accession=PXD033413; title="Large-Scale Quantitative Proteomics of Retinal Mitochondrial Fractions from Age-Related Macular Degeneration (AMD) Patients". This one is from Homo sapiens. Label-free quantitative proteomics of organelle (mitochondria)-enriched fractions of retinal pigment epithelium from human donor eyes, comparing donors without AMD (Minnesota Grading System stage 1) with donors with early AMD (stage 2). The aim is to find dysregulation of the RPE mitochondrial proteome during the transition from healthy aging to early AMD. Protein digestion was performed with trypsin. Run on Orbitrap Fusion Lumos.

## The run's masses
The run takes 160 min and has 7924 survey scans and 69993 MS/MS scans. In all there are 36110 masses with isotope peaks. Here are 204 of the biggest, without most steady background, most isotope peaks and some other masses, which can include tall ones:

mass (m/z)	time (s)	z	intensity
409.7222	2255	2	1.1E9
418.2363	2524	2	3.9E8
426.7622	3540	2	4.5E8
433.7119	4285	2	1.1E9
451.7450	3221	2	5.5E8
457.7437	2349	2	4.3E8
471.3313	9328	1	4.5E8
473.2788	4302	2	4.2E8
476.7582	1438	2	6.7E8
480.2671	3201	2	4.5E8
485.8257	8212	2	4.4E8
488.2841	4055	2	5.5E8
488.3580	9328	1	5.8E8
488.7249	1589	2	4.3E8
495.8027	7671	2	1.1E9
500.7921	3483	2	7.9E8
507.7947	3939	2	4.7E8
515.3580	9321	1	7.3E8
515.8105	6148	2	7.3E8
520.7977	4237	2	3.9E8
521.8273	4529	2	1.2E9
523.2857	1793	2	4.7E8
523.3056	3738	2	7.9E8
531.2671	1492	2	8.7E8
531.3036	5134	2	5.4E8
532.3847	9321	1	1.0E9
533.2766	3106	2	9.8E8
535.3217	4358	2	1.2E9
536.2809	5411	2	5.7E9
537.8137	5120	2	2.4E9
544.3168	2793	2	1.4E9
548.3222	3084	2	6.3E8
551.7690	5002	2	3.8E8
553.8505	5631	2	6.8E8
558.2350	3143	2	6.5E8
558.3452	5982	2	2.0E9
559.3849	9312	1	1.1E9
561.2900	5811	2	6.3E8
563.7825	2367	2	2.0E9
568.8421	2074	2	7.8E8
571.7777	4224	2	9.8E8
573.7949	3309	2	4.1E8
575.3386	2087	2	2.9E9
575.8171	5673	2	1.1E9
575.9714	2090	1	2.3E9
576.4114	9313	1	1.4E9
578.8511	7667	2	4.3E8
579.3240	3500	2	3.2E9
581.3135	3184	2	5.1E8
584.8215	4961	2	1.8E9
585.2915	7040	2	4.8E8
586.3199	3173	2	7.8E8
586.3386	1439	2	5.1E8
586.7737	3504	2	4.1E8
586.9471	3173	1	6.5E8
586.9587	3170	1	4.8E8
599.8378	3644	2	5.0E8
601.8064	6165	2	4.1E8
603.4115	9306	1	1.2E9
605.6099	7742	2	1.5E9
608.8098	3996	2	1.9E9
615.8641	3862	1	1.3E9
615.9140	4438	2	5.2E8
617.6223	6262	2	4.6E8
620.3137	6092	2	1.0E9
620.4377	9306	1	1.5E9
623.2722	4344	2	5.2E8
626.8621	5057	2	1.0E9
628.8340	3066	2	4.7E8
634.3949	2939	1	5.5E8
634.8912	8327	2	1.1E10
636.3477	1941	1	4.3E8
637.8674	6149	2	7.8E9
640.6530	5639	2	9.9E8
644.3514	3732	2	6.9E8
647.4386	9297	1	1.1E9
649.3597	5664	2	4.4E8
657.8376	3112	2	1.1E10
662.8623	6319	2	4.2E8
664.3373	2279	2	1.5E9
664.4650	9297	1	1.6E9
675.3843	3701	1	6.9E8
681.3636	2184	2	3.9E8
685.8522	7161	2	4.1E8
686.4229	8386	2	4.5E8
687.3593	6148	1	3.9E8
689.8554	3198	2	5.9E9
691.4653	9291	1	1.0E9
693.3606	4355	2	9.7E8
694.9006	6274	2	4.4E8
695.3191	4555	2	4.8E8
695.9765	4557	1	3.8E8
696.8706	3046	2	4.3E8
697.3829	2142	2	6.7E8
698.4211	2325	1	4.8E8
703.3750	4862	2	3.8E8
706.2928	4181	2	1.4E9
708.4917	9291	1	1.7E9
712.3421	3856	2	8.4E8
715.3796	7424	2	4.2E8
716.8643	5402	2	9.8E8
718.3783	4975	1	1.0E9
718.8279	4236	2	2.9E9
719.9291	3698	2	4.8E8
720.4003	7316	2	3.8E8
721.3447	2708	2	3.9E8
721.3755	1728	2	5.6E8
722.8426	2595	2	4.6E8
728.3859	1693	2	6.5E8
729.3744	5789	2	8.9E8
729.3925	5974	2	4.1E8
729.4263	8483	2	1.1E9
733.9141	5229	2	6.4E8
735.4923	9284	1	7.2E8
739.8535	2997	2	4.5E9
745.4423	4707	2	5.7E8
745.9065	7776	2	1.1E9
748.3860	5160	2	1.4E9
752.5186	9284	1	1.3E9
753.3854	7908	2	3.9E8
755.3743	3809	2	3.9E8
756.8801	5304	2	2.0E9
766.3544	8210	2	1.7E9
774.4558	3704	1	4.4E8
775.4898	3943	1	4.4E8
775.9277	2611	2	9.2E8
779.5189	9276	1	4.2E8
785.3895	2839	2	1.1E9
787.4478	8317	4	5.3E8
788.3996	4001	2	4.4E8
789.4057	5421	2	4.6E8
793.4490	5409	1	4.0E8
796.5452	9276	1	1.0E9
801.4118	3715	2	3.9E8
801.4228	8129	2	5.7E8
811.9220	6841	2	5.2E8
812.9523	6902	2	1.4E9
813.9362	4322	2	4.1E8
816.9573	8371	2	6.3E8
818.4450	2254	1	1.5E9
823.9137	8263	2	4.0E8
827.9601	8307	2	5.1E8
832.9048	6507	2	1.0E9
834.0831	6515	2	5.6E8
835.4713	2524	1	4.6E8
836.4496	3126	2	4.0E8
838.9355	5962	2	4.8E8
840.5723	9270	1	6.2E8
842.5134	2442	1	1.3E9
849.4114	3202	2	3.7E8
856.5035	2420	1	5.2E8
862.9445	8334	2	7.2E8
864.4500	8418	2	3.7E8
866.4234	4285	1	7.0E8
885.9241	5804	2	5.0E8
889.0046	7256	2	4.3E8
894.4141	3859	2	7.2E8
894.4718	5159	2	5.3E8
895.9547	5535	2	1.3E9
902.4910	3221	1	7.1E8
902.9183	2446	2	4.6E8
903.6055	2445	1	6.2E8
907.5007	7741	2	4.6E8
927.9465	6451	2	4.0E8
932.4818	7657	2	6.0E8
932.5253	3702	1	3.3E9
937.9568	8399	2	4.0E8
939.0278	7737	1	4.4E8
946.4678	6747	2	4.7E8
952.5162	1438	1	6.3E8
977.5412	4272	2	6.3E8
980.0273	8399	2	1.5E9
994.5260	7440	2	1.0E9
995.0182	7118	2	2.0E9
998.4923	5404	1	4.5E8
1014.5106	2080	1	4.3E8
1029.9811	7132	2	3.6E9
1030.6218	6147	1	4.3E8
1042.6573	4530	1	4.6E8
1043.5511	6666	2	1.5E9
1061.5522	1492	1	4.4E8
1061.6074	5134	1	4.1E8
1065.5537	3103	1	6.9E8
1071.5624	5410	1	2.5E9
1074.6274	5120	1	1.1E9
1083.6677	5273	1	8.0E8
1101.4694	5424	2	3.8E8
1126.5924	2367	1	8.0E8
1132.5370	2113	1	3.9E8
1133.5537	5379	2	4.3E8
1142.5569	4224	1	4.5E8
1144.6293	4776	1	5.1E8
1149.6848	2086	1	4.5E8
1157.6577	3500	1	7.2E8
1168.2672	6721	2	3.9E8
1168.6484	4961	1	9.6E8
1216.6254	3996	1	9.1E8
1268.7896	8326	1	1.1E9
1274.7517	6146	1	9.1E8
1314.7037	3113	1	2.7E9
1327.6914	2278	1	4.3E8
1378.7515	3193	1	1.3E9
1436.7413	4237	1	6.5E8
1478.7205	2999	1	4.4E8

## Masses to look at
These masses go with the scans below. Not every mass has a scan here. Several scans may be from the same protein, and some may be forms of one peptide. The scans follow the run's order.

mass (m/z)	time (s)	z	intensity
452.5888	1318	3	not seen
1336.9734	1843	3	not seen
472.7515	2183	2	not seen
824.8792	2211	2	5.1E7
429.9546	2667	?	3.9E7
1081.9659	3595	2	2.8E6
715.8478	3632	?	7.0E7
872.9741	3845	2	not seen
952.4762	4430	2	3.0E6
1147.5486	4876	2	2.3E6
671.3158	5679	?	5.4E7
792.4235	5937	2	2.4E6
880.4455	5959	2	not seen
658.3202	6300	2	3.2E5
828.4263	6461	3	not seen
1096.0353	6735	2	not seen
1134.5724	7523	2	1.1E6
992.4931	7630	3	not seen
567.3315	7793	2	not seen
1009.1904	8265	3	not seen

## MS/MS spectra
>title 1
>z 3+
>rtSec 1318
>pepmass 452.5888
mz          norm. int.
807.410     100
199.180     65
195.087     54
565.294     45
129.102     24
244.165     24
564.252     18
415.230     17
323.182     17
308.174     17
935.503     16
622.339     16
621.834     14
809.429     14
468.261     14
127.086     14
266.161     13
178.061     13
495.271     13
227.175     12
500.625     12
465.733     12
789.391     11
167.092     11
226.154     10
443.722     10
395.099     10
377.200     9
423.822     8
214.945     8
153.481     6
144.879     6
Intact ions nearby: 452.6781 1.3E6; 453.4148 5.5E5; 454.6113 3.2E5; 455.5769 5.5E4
Assignments: y1-H2O at 129.10; internal GH-CO at 167.09; internal GH at 195.09; a2 at 199.18; y2-H2O at 226.15; b2 at 227.18; y2 at 244.17; internal HK at 266.16; internal LGH at 308.17; internal GHK at 323.18; y10+++ at 377.20; y8++ at 468.26; y4 at 495.27; internal PSQHN at 564.25; y10++ at 565.29; y11++ at 621.83; y11++ isotope at 622.34; y7-H2O at 789.39; y7 at 807.41; y8 at 935.50
Top hit: LLGHKPSQHNPK
ID confidence: 99%
Protein: Ubiquitin carboxyl-terminal hydrolase 30 (USP30, Q70CQ3)

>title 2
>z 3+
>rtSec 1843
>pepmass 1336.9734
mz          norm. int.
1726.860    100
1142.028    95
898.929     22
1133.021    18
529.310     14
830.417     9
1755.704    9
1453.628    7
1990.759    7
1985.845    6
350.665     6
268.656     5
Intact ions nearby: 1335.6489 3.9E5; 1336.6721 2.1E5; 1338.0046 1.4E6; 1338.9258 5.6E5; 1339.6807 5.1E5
Assignments: y15 at 1726.86
Top hit: ELQSEMEVMAPDPSLPVGMIQKDQTDKPPTGNFNHK
ID confidence: 60%
Alternative assignments: MAAGVEAAAEVAATEIKMEEESGAPGVPSGNGAPGPKGEGER (confidence 10%)
The fragments do not clearly separate these candidates.
Protein: Leiomodin-3 (LMOD3, Q0VAK6), if the peptide is right

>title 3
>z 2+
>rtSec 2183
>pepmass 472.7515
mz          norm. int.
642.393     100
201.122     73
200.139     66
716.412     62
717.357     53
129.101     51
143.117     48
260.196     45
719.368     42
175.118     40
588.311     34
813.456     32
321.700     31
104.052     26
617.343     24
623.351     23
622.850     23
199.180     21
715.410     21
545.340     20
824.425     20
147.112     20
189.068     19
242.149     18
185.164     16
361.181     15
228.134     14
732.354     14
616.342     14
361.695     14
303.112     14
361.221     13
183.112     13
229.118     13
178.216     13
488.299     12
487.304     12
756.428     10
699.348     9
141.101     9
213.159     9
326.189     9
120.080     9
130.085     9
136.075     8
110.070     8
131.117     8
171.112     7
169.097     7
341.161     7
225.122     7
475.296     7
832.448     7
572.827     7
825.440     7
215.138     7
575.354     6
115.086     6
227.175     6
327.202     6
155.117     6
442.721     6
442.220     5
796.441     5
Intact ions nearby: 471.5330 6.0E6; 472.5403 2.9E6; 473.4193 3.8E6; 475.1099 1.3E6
Assignments: imm. M at 104.05; y1 at 175.12; b2 at 189.07; b3 at 303.11; y6++ at 321.70; y3 at 361.22; y5 at 545.34; y6 at 642.39; y8 at 813.46
Top hit: MGNPALSVR
ID confidence: 99%
Protein: Trafficking protein particle complex subunit 9 (TRAPPC9, Q96Q05)

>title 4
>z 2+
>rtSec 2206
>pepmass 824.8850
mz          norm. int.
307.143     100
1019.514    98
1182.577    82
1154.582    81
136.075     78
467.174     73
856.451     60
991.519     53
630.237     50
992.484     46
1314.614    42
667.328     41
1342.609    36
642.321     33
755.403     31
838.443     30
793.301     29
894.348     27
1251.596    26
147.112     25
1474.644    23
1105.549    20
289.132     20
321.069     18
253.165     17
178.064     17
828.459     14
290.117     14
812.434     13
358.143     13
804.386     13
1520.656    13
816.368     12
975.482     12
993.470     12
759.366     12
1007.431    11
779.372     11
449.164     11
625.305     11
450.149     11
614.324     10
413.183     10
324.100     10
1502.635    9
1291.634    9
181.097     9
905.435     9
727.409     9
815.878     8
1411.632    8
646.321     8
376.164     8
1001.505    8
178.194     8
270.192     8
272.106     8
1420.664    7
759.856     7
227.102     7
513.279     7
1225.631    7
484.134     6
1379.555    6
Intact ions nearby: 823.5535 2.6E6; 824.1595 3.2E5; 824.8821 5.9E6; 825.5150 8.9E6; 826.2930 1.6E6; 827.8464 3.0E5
Assignments: b3 at 358.14; y11++ at 646.32; y6 at 667.33; y13++ at 759.37; y7 at 804.39; parent-H2O++ at 815.88; parent-NH3++ at 816.37; y8 at 905.44; y10 at 1105.55; y11 at 1291.63; b12-H2O at 1342.61; y12 at 1420.66; b13 at 1474.64
Top hit: MPEWLSTHPSHGNR
ID confidence: 99%
Protein: Metalloendopeptidase OMA1, mitochondrial (OMA1, Q96E52)

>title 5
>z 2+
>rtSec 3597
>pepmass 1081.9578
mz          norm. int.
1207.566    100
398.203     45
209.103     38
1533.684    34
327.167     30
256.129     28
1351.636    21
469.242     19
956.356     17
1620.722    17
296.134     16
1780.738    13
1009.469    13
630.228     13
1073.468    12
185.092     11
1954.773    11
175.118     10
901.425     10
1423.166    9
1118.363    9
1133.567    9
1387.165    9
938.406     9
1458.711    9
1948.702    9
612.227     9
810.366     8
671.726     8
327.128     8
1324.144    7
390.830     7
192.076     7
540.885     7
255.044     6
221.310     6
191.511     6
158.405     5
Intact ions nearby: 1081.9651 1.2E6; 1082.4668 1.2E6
Assignments: y1 at 175.12; internal SP at 185.09; b2 at 209.10; b3 at 296.13; internal PGGD at 327.13; internal PTAG at 327.17; internal PTAGA at 398.20; internal PTAGAA at 469.24; b6 at 630.23; y6 at 810.37; b10 at 956.36; y9 at 1009.47; y11 at 1207.57; y15 at 1533.68; y16 at 1620.72; y17 at 1780.74
Top hit: AHSSC[+57.0215]SPGGDPTAGAAWAC[+57.0215]FR
ID confidence: 90%
Protein: Iron-sulfur cluster assembly factor IBA57, mitochondrial (IBA57, Q5T440)

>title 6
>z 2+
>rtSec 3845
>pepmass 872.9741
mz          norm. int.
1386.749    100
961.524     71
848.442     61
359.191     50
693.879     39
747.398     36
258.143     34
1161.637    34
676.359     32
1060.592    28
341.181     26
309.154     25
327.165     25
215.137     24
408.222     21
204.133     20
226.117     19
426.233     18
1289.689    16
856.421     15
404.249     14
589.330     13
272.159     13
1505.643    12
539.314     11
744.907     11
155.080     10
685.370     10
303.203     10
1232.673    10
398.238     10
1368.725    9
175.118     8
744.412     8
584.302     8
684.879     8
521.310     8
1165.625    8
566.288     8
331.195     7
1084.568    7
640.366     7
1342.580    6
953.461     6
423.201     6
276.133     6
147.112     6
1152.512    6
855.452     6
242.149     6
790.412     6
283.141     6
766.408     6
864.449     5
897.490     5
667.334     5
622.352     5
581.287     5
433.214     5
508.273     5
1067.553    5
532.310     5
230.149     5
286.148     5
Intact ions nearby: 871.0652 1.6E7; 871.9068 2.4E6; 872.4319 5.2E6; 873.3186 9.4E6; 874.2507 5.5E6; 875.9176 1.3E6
Assignments: y1 at 147.11; internal PG at 155.08; y2 at 204.13; internal IT at 215.14; internal PGA at 226.12; a3 at 230.15; b3 at 258.14; internal GIT at 272.16; y3 at 303.20; internal TPGA at 327.17; a4 at 331.20; b4-H2O at 341.18; b4 at 359.19; y4 at 404.25; internal PGATV at 426.23; y5 at 532.31; internal PGATVL at 539.31; b7-H2O at 566.29; b7 at 584.30; y6 at 589.33; b8-H2O at 667.33; y7 at 676.36; y15-H2O++ at 684.88; y15-NH3++ at 685.37; y15++ at 693.88; y16++ at 744.41; y16++ isotope at 744.91; y8 at 747.40; b9-H2O at 766.41; y9 at 848.44; parent-NH3++ at 864.45; b10 at 897.49; y10 at 961.52; y11 at 1060.59; y12 at 1161.64; y13 at 1232.67; y14 at 1289.69; y15-H2O at 1368.73; y15 at 1386.75
Top hit: SGITPGATVLTASGQTVGK
ID confidence: 99%
Protein: Iron-sulfur cluster assembly factor IBA57, mitochondrial (IBA57, Q5T440)

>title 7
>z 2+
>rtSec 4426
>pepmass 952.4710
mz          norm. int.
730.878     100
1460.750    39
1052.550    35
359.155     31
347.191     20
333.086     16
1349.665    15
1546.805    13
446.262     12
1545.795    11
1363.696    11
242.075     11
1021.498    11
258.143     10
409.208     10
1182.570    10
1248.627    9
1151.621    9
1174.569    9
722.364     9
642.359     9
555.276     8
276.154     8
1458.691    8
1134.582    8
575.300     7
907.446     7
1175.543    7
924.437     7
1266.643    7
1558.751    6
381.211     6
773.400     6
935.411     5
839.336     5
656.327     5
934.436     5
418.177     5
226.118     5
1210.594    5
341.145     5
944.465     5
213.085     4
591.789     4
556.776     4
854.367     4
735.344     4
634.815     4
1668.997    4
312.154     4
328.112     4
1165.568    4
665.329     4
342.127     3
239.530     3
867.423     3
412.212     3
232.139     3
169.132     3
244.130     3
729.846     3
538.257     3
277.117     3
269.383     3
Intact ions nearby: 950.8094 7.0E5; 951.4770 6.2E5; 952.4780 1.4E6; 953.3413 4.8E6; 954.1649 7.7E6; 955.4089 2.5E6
Assignments: b2-H2O at 226.12; b2 at 244.13; y2-H2O at 258.14; y2 at 276.15; internal DPV at 312.15; internal DDP at 328.11; b3-H2O at 341.15; b3-NH3 at 342.13; y3 at 347.19; b3 at 359.16; y4 at 446.26; b5-NH3 at 538.26; b5 at 555.28; y5 at 575.30; b11++ at 591.79; b6 at 656.33; b12++ at 665.33; y6 at 722.36; b13++ at 729.85; y14++ at 773.40; y8 at 907.45; y9 at 1021.50; y10 at 1134.58; b11-NH3 at 1165.57; b11 at 1182.57; y11 at 1248.63; y12 at 1349.67; b13 at 1458.69; y14 at 1545.80; y14 isotope at 1546.81
Top hit: KDDPVTNLNNAFEVAEK
ID confidence: 99%
Protein: Alpha-actinin-4 (ACTN4, O43707)

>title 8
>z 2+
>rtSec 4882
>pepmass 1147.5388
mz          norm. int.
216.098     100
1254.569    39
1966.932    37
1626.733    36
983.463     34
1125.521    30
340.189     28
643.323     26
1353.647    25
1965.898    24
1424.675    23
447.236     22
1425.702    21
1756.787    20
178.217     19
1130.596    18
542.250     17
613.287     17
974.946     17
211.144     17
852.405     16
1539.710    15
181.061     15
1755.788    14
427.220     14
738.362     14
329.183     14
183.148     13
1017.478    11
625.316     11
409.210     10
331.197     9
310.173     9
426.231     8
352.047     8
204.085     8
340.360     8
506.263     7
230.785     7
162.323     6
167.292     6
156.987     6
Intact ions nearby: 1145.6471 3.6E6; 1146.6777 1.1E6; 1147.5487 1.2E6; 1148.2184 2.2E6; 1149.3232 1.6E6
Assignments: internal LP at 211.14; b2 at 216.10; y2 at 310.17; b3 at 329.18; internal PLE at 340.19; b4-NH3 at 409.21; b4 at 426.23; internal PLES at 427.22; y3 at 447.24; internal PLESD at 542.25; internal PLESDA at 613.29; y5 at 738.36; y6 at 852.41; y16-NH3++ at 974.95; y16++ at 983.46; y8 at 1125.52; y9 at 1254.57; y10 at 1353.65; y11 at 1424.68; y12 at 1539.71; y13 at 1626.73; y14 at 1755.79; y14 isotope at 1756.79; y16 at 1965.90; b17-H2O at 1966.93
Top hit: SQLPLESDAVEC[+57.0215]LNYQHYK
ID confidence: 99%
Protein: Heterogeneous nuclear ribonucleoprotein K (HNRNPK, P61978)

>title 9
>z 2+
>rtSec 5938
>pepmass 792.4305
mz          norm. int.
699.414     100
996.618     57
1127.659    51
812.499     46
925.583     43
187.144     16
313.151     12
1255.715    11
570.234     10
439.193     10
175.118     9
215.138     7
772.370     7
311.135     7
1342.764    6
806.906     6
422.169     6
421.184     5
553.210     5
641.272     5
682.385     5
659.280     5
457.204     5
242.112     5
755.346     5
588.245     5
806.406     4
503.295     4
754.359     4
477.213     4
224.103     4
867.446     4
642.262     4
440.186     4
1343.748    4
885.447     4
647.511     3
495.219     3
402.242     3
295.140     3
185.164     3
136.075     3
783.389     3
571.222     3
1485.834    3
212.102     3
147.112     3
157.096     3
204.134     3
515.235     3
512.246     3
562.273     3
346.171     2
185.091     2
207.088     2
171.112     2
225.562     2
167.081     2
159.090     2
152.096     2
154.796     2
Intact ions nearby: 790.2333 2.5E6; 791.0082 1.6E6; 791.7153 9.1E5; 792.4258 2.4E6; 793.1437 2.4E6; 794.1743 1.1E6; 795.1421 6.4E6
Assignments: internal PS-CO at 157.10; internal PS-H2O at 167.08; y1 at 175.12; internal PS at 185.09; b3-H2O at 224.10; b3 at 242.11; internal PSQ-H2O at 295.14; b4-H2O at 311.14; internal PSQ at 313.15; y3 at 402.24; b5-H2O at 439.19; b5 at 457.20; y4 at 503.30; b6-H2O at 570.23; b6-NH3 at 571.22; b6 at 588.25; b7-H2O at 641.27; b7-NH3 at 642.26; b7 at 659.28; y6-NH3 at 682.39; y6 at 699.41; b8-H2O at 754.36; b8-NH3 at 755.35; b8 at 772.37; y7 at 812.50; b9-H2O at 867.45; b9 at 885.45; y8 at 925.58; y9 at 996.62; y10 at 1127.66; y11 at 1255.72; y12 at 1342.76
Top hit: SGPSQMALLPVTNIR
ID confidence: 99%
Protein: Myelin regulatory factor (MYRF, Q9Y2G1)

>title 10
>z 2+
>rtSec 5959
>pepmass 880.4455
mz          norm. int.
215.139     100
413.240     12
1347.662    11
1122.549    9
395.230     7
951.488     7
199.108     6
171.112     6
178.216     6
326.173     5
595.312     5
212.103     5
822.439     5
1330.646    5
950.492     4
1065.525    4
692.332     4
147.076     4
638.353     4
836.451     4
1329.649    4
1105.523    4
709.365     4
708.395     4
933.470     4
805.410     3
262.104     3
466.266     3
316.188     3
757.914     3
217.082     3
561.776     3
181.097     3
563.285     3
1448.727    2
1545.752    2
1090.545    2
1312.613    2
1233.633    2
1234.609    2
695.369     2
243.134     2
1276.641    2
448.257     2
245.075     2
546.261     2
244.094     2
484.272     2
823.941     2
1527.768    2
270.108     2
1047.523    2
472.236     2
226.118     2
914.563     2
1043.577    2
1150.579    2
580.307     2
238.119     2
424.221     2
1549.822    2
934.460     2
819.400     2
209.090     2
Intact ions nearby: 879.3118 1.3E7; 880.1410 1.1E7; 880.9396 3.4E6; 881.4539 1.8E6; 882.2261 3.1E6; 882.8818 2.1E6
Assignments: internal PT-CO at 171.11; internal PT-H2O at 181.10; internal PT at 199.11; b2 at 212.10; y2 at 215.14; internal PGA at 226.12; internal LE at 243.13; internal QD at 244.09; internal DGP at 270.11; y3 at 316.19; y4-H2O at 395.23; y4 at 413.24; internal PGAPT at 424.22; y5-H2O at 466.27; y5 at 484.27; b6-NH3 at 563.29; b6 at 580.31; internal PGPTLE at 595.31; y7 at 638.35; b7-NH3 at 692.33; y8 at 695.37; b7 at 709.37; b8-NH3 at 805.41; b8 at 822.44; b9-NH3 at 933.47; b9 at 950.49; b10-H2O at 1047.52; b10 at 1065.53; b11-NH3 at 1105.52; b11 at 1122.55; b13 at 1276.64; b14-H2O at 1329.65; b14-NH3 at 1330.65; b14 at 1347.66; b16-H2O at 1527.77; b16 at 1545.75
Top hit: NPGPTLELQDGPGAPTPV
ID confidence: 99%
Protein: Ubiquitin carboxyl-terminal hydrolase 30 (USP30, Q70CQ3)

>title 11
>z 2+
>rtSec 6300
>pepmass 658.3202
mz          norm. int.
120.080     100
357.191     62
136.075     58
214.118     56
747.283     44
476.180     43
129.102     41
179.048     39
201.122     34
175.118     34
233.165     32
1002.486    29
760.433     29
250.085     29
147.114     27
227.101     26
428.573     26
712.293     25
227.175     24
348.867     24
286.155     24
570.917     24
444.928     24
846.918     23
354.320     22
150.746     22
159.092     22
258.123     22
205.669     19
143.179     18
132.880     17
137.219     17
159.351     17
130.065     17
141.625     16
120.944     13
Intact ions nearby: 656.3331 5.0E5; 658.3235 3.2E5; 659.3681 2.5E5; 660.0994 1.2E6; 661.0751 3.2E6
Assignments: imm. W at 159.09; y1 at 179.05; y2 at 250.09; b2 at 286.16; b3 at 357.19; y4 at 476.18
Top hit: VWAVLPSSPEAC[+57.0215]
ID confidence: 99%
Protein: Iron-sulfur cluster assembly factor IBA57, mitochondrial (IBA57, Q5T440)

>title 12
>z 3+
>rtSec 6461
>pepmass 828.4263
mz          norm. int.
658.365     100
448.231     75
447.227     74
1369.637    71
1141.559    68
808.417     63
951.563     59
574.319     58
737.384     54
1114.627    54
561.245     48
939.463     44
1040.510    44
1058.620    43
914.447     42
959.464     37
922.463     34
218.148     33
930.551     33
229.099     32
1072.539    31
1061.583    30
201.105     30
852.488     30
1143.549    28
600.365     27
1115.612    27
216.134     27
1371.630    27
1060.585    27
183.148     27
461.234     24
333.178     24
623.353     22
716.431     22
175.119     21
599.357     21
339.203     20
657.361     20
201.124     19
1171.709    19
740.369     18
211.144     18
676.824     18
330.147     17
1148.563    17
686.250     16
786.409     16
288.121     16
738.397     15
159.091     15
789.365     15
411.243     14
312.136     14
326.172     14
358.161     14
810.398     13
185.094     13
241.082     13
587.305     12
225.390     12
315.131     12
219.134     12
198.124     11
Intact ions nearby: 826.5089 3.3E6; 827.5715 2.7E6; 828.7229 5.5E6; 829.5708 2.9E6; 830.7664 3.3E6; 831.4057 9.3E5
Assignments: b2-H2O at 198.12; y2-NH3 at 201.12; b2 at 216.13; y2 at 218.15; internal PMT-H2O at 312.14; internal QDA at 315.13; internal PMT at 330.15; y3 at 333.18; internal PLQ at 339.20; y4 at 461.23; y5 at 574.32; internal PLQANV at 623.35; y12-NH3++ at 676.82; y6 at 737.38; y7 at 808.42; b8 at 852.49; y8 at 939.46; b9 at 951.56; y9 at 1040.51; b10 at 1114.63; y10 at 1141.56; y12 at 1369.64
Top hit: SKLPLQANVYPMTTMAYIQDAK
ID confidence: 99%
Protein: Alpha-mannosidase 2 (MAN2A1, Q16706)

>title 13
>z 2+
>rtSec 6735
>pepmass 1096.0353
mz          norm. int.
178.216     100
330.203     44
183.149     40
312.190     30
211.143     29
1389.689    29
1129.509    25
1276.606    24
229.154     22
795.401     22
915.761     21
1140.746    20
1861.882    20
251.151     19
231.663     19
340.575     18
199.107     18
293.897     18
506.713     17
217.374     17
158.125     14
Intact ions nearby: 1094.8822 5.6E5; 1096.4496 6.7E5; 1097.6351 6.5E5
Assignments: b2 at 251.15; y3-H2O at 312.19; y3 at 330.20; b7 at 795.40; b10 at 1129.51; b11 at 1276.61; b12 at 1389.69; b17 at 1861.88
Top hit: LHLQSTDYGNFLANEASPLT
ID confidence: 90%
Protein: V-type proton ATPase subunit d 1 (ATP6V0D1, P61421)

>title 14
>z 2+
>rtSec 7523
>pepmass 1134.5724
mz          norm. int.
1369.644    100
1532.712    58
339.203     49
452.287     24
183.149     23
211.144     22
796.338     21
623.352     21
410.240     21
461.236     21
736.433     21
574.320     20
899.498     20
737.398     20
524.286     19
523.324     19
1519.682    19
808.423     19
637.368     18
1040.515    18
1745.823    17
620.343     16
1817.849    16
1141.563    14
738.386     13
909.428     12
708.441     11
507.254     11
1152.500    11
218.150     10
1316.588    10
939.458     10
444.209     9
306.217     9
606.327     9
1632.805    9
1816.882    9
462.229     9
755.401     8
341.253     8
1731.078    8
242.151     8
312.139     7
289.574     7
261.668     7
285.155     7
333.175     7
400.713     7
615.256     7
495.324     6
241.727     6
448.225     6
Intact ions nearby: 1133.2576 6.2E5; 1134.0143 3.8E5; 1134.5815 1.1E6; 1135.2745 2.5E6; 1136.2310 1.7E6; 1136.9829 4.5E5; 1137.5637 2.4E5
Against scan 12, this peptide measures about 215.13 Da lighter. Recurring here: scan 12's y3, y4, y5, y7, y8, y9, y10 and y12. Shifted by that mass: scan 12's b8 to 637.37 (b6 here), b9 to 736.43 (b7 here), b10 to 899.50 (b8 here).
Assignments: a2 at 183.15; b2 at 211.14; y2 at 218.15; internal LQ at 242.15; internal ANV at 285.16; b3-H2O at 306.22; y3 at 333.18; internal PLQ at 339.20; internal PLQA at 410.24; y4-NH3 at 444.21; b4 at 452.29; y4 at 461.24; b5 at 523.32; internal PLQAN at 524.29; y5 at 574.32; b6-NH3 at 620.34; internal PLQANV at 623.35; b6 at 637.37; a7 at 708.44; b7 at 736.43; y7 at 808.42; b8 at 899.50; y8 at 939.46; y9 at 1040.52; y10 at 1141.56; y12 at 1369.64; y13 at 1532.71; y15 at 1745.82
Top hit: LPLQANVYPMTTMAYIQDAK
ID confidence: 99%
Protein: Alpha-mannosidase 2 (MAN2A1, Q16706)

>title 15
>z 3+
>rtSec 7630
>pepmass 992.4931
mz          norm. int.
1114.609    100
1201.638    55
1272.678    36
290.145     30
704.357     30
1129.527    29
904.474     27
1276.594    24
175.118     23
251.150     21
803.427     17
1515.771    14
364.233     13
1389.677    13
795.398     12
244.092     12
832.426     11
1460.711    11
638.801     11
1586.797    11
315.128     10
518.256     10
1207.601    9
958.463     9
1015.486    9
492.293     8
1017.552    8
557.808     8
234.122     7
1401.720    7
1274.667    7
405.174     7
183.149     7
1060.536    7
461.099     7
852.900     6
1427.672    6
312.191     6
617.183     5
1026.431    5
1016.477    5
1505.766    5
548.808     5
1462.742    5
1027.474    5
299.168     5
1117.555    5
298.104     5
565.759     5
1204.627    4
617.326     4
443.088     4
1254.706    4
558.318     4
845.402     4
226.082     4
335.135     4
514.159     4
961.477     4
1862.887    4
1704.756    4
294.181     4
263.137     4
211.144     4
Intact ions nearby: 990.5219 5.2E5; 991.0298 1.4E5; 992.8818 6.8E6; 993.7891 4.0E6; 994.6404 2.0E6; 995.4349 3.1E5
Relative to scan 13, the neutral mass is about 784.40 Da heavier. The peaks in common include that scan's b2, b7, b10, b11 and b12. Moved by the same mass: scan 13's y3 to 1114.61 (y10 here).
Assignments: y1 at 175.12; internal PL-CO at 183.15; internal PL at 211.14; internal NE-H2O at 226.08; internal NE at 244.09; b2 at 251.15; y2 at 290.15; internal PLT-H2O at 294.18; internal LAN at 299.17; internal PLT at 312.19; internal ANE at 315.13; internal YGN at 335.14; b3 at 364.23; y3 at 405.17; b4 at 492.29; y4 at 518.26; y10-H2O++ at 548.81; y10++ at 557.81; y5 at 617.33; b11++ at 638.80; y6 at 704.36; b7 at 795.40; y7 at 803.43; y8 at 904.47; b8 at 958.46; b9 at 1015.49; y9 at 1017.55; y10 at 1114.61; b10 at 1129.53; y11 at 1201.64; y12 at 1272.68; b11 at 1276.59; b12 at 1389.68; y13 at 1401.72; b13 at 1460.71; y14 at 1515.77; y15 at 1586.80
Top hit: LHLQSTDYGNFLANEASPLTVSVIDDR
ID confidence: 99%
Protein: V-type proton ATPase subunit d 1 (ATP6V0D1, P61421)

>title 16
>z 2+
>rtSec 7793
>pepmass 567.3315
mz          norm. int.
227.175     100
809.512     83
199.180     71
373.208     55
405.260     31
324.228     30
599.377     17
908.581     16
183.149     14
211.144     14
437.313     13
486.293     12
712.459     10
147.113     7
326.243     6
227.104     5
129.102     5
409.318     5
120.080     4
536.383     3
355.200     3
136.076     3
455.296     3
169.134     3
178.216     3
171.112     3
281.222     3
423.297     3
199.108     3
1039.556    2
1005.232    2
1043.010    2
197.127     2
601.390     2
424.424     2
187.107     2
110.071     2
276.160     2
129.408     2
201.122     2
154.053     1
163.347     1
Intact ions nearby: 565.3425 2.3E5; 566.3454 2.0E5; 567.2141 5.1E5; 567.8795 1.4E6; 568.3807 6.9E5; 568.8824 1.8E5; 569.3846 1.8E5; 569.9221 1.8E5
Assignments: none
Top hit: unidentified
Part of the spectrum fits: LLVPILLPEK/2 at m/z 567.88, with y1 at 147.11; b2 at 227.18; b3 at 326.24; y3 at 373.21; b4 at 423.30; y4 at 486.29; b5 at 536.38; y5 at 599.38; y6 at 712.46; y7 at 809.51; y8 at 908.58

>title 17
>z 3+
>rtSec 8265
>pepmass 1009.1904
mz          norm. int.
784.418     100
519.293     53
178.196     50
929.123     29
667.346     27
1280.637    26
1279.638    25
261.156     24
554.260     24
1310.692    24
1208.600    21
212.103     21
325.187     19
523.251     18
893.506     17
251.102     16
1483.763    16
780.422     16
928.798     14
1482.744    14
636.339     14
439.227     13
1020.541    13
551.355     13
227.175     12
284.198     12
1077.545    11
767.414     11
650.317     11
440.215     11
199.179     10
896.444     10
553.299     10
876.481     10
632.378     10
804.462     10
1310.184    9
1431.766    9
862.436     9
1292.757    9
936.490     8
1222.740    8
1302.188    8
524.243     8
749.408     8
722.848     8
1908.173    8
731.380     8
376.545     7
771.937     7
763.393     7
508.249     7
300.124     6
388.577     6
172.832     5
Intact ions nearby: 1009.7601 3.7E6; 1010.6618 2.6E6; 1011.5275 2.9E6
Assignments: a2 at 251.10; y2 at 261.16; y4 at 523.25; y5 at 636.34; b6 at 731.38; y6 at 749.41; y9 at 1077.55; y22++ at 1310.18; y22++ isotope at 1310.69; y12 at 1431.77
Top hit: DYKPNLDLLEQQHQLIQEALIFDNK
ID confidence: 90%
Protein: Alpha-actinin-4 (ACTN4, O43707)

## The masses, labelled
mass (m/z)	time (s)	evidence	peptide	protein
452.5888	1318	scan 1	LLGHKPSQHNPK	USP30
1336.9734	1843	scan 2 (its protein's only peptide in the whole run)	ELQSEMEVMAPDPSLPVGMIQKDQTDKPPTGNFNHK (uncertain)	LMOD3, if the peptide is right (rests on one peptide)
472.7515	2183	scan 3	MGNPALSVR	TRAPPC9
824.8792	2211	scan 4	MPEWLSTHPSHGNR	OMA1
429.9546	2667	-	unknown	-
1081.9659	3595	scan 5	AHSSC[+57.0215]SPGGDPTAGAAWAC[+57.0215]FR	IBA57
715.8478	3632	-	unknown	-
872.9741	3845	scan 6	SGITPGATVLTASGQTVGK	IBA57
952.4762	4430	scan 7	KDDPVTNLNNAFEVAEK	ACTN4
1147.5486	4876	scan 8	SQLPLESDAVEC[+57.0215]LNYQHYK	HNRNPK
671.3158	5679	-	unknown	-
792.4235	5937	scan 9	SGPSQMALLPVTNIR	MYRF
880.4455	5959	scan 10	NPGPTLELQDGPGAPTPV	USP30
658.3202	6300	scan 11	VWAVLPSSPEAC[+57.0215]	IBA57
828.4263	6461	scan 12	SKLPLQANVYPMTTMAYIQDAK	MAN2A1
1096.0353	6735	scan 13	LHLQSTDYGNFLANEASPLT	ATP6V0D1
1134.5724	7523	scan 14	LPLQANVYPMTTMAYIQDAK	MAN2A1
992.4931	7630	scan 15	LHLQSTDYGNFLANEASPLTVSVIDDR	ATP6V0D1
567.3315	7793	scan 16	unknown	-
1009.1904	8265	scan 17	DYKPNLDLLEQQHQLIQEALIFDNK	ACTN4

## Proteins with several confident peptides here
- Scans 1 and 10: 2 peptides of Ubiquitin carboxyl-terminal hydrolase 30 (USP30, Q70CQ3). These scans cover residues 358-369 and 373-390 of its 517 residues.
- Scans 5, 6 and 11: 3 peptides of Iron-sulfur cluster assembly factor IBA57, mitochondrial (IBA57, Q5T440). These scans cover residues 32-52, 159-170 and 291-309 of its 356 residues.
- Scans 7 and 17: 2 peptides of Alpha-actinin-4 (ACTN4, O43707). These scans cover residues 217-233 and 699-723 of its 911 residues.
- Scans 12 and 14: 2 peptides of Alpha-mannosidase 2 (MAN2A1, Q16706). These scans cover residues 908-929 of its 1144 residues.
- Scans 13 and 15: 2 peptides of V-type proton ATPase subunit d 1 (ATP6V0D1, P61421). These scans cover residues 47-73 of its 351 residues.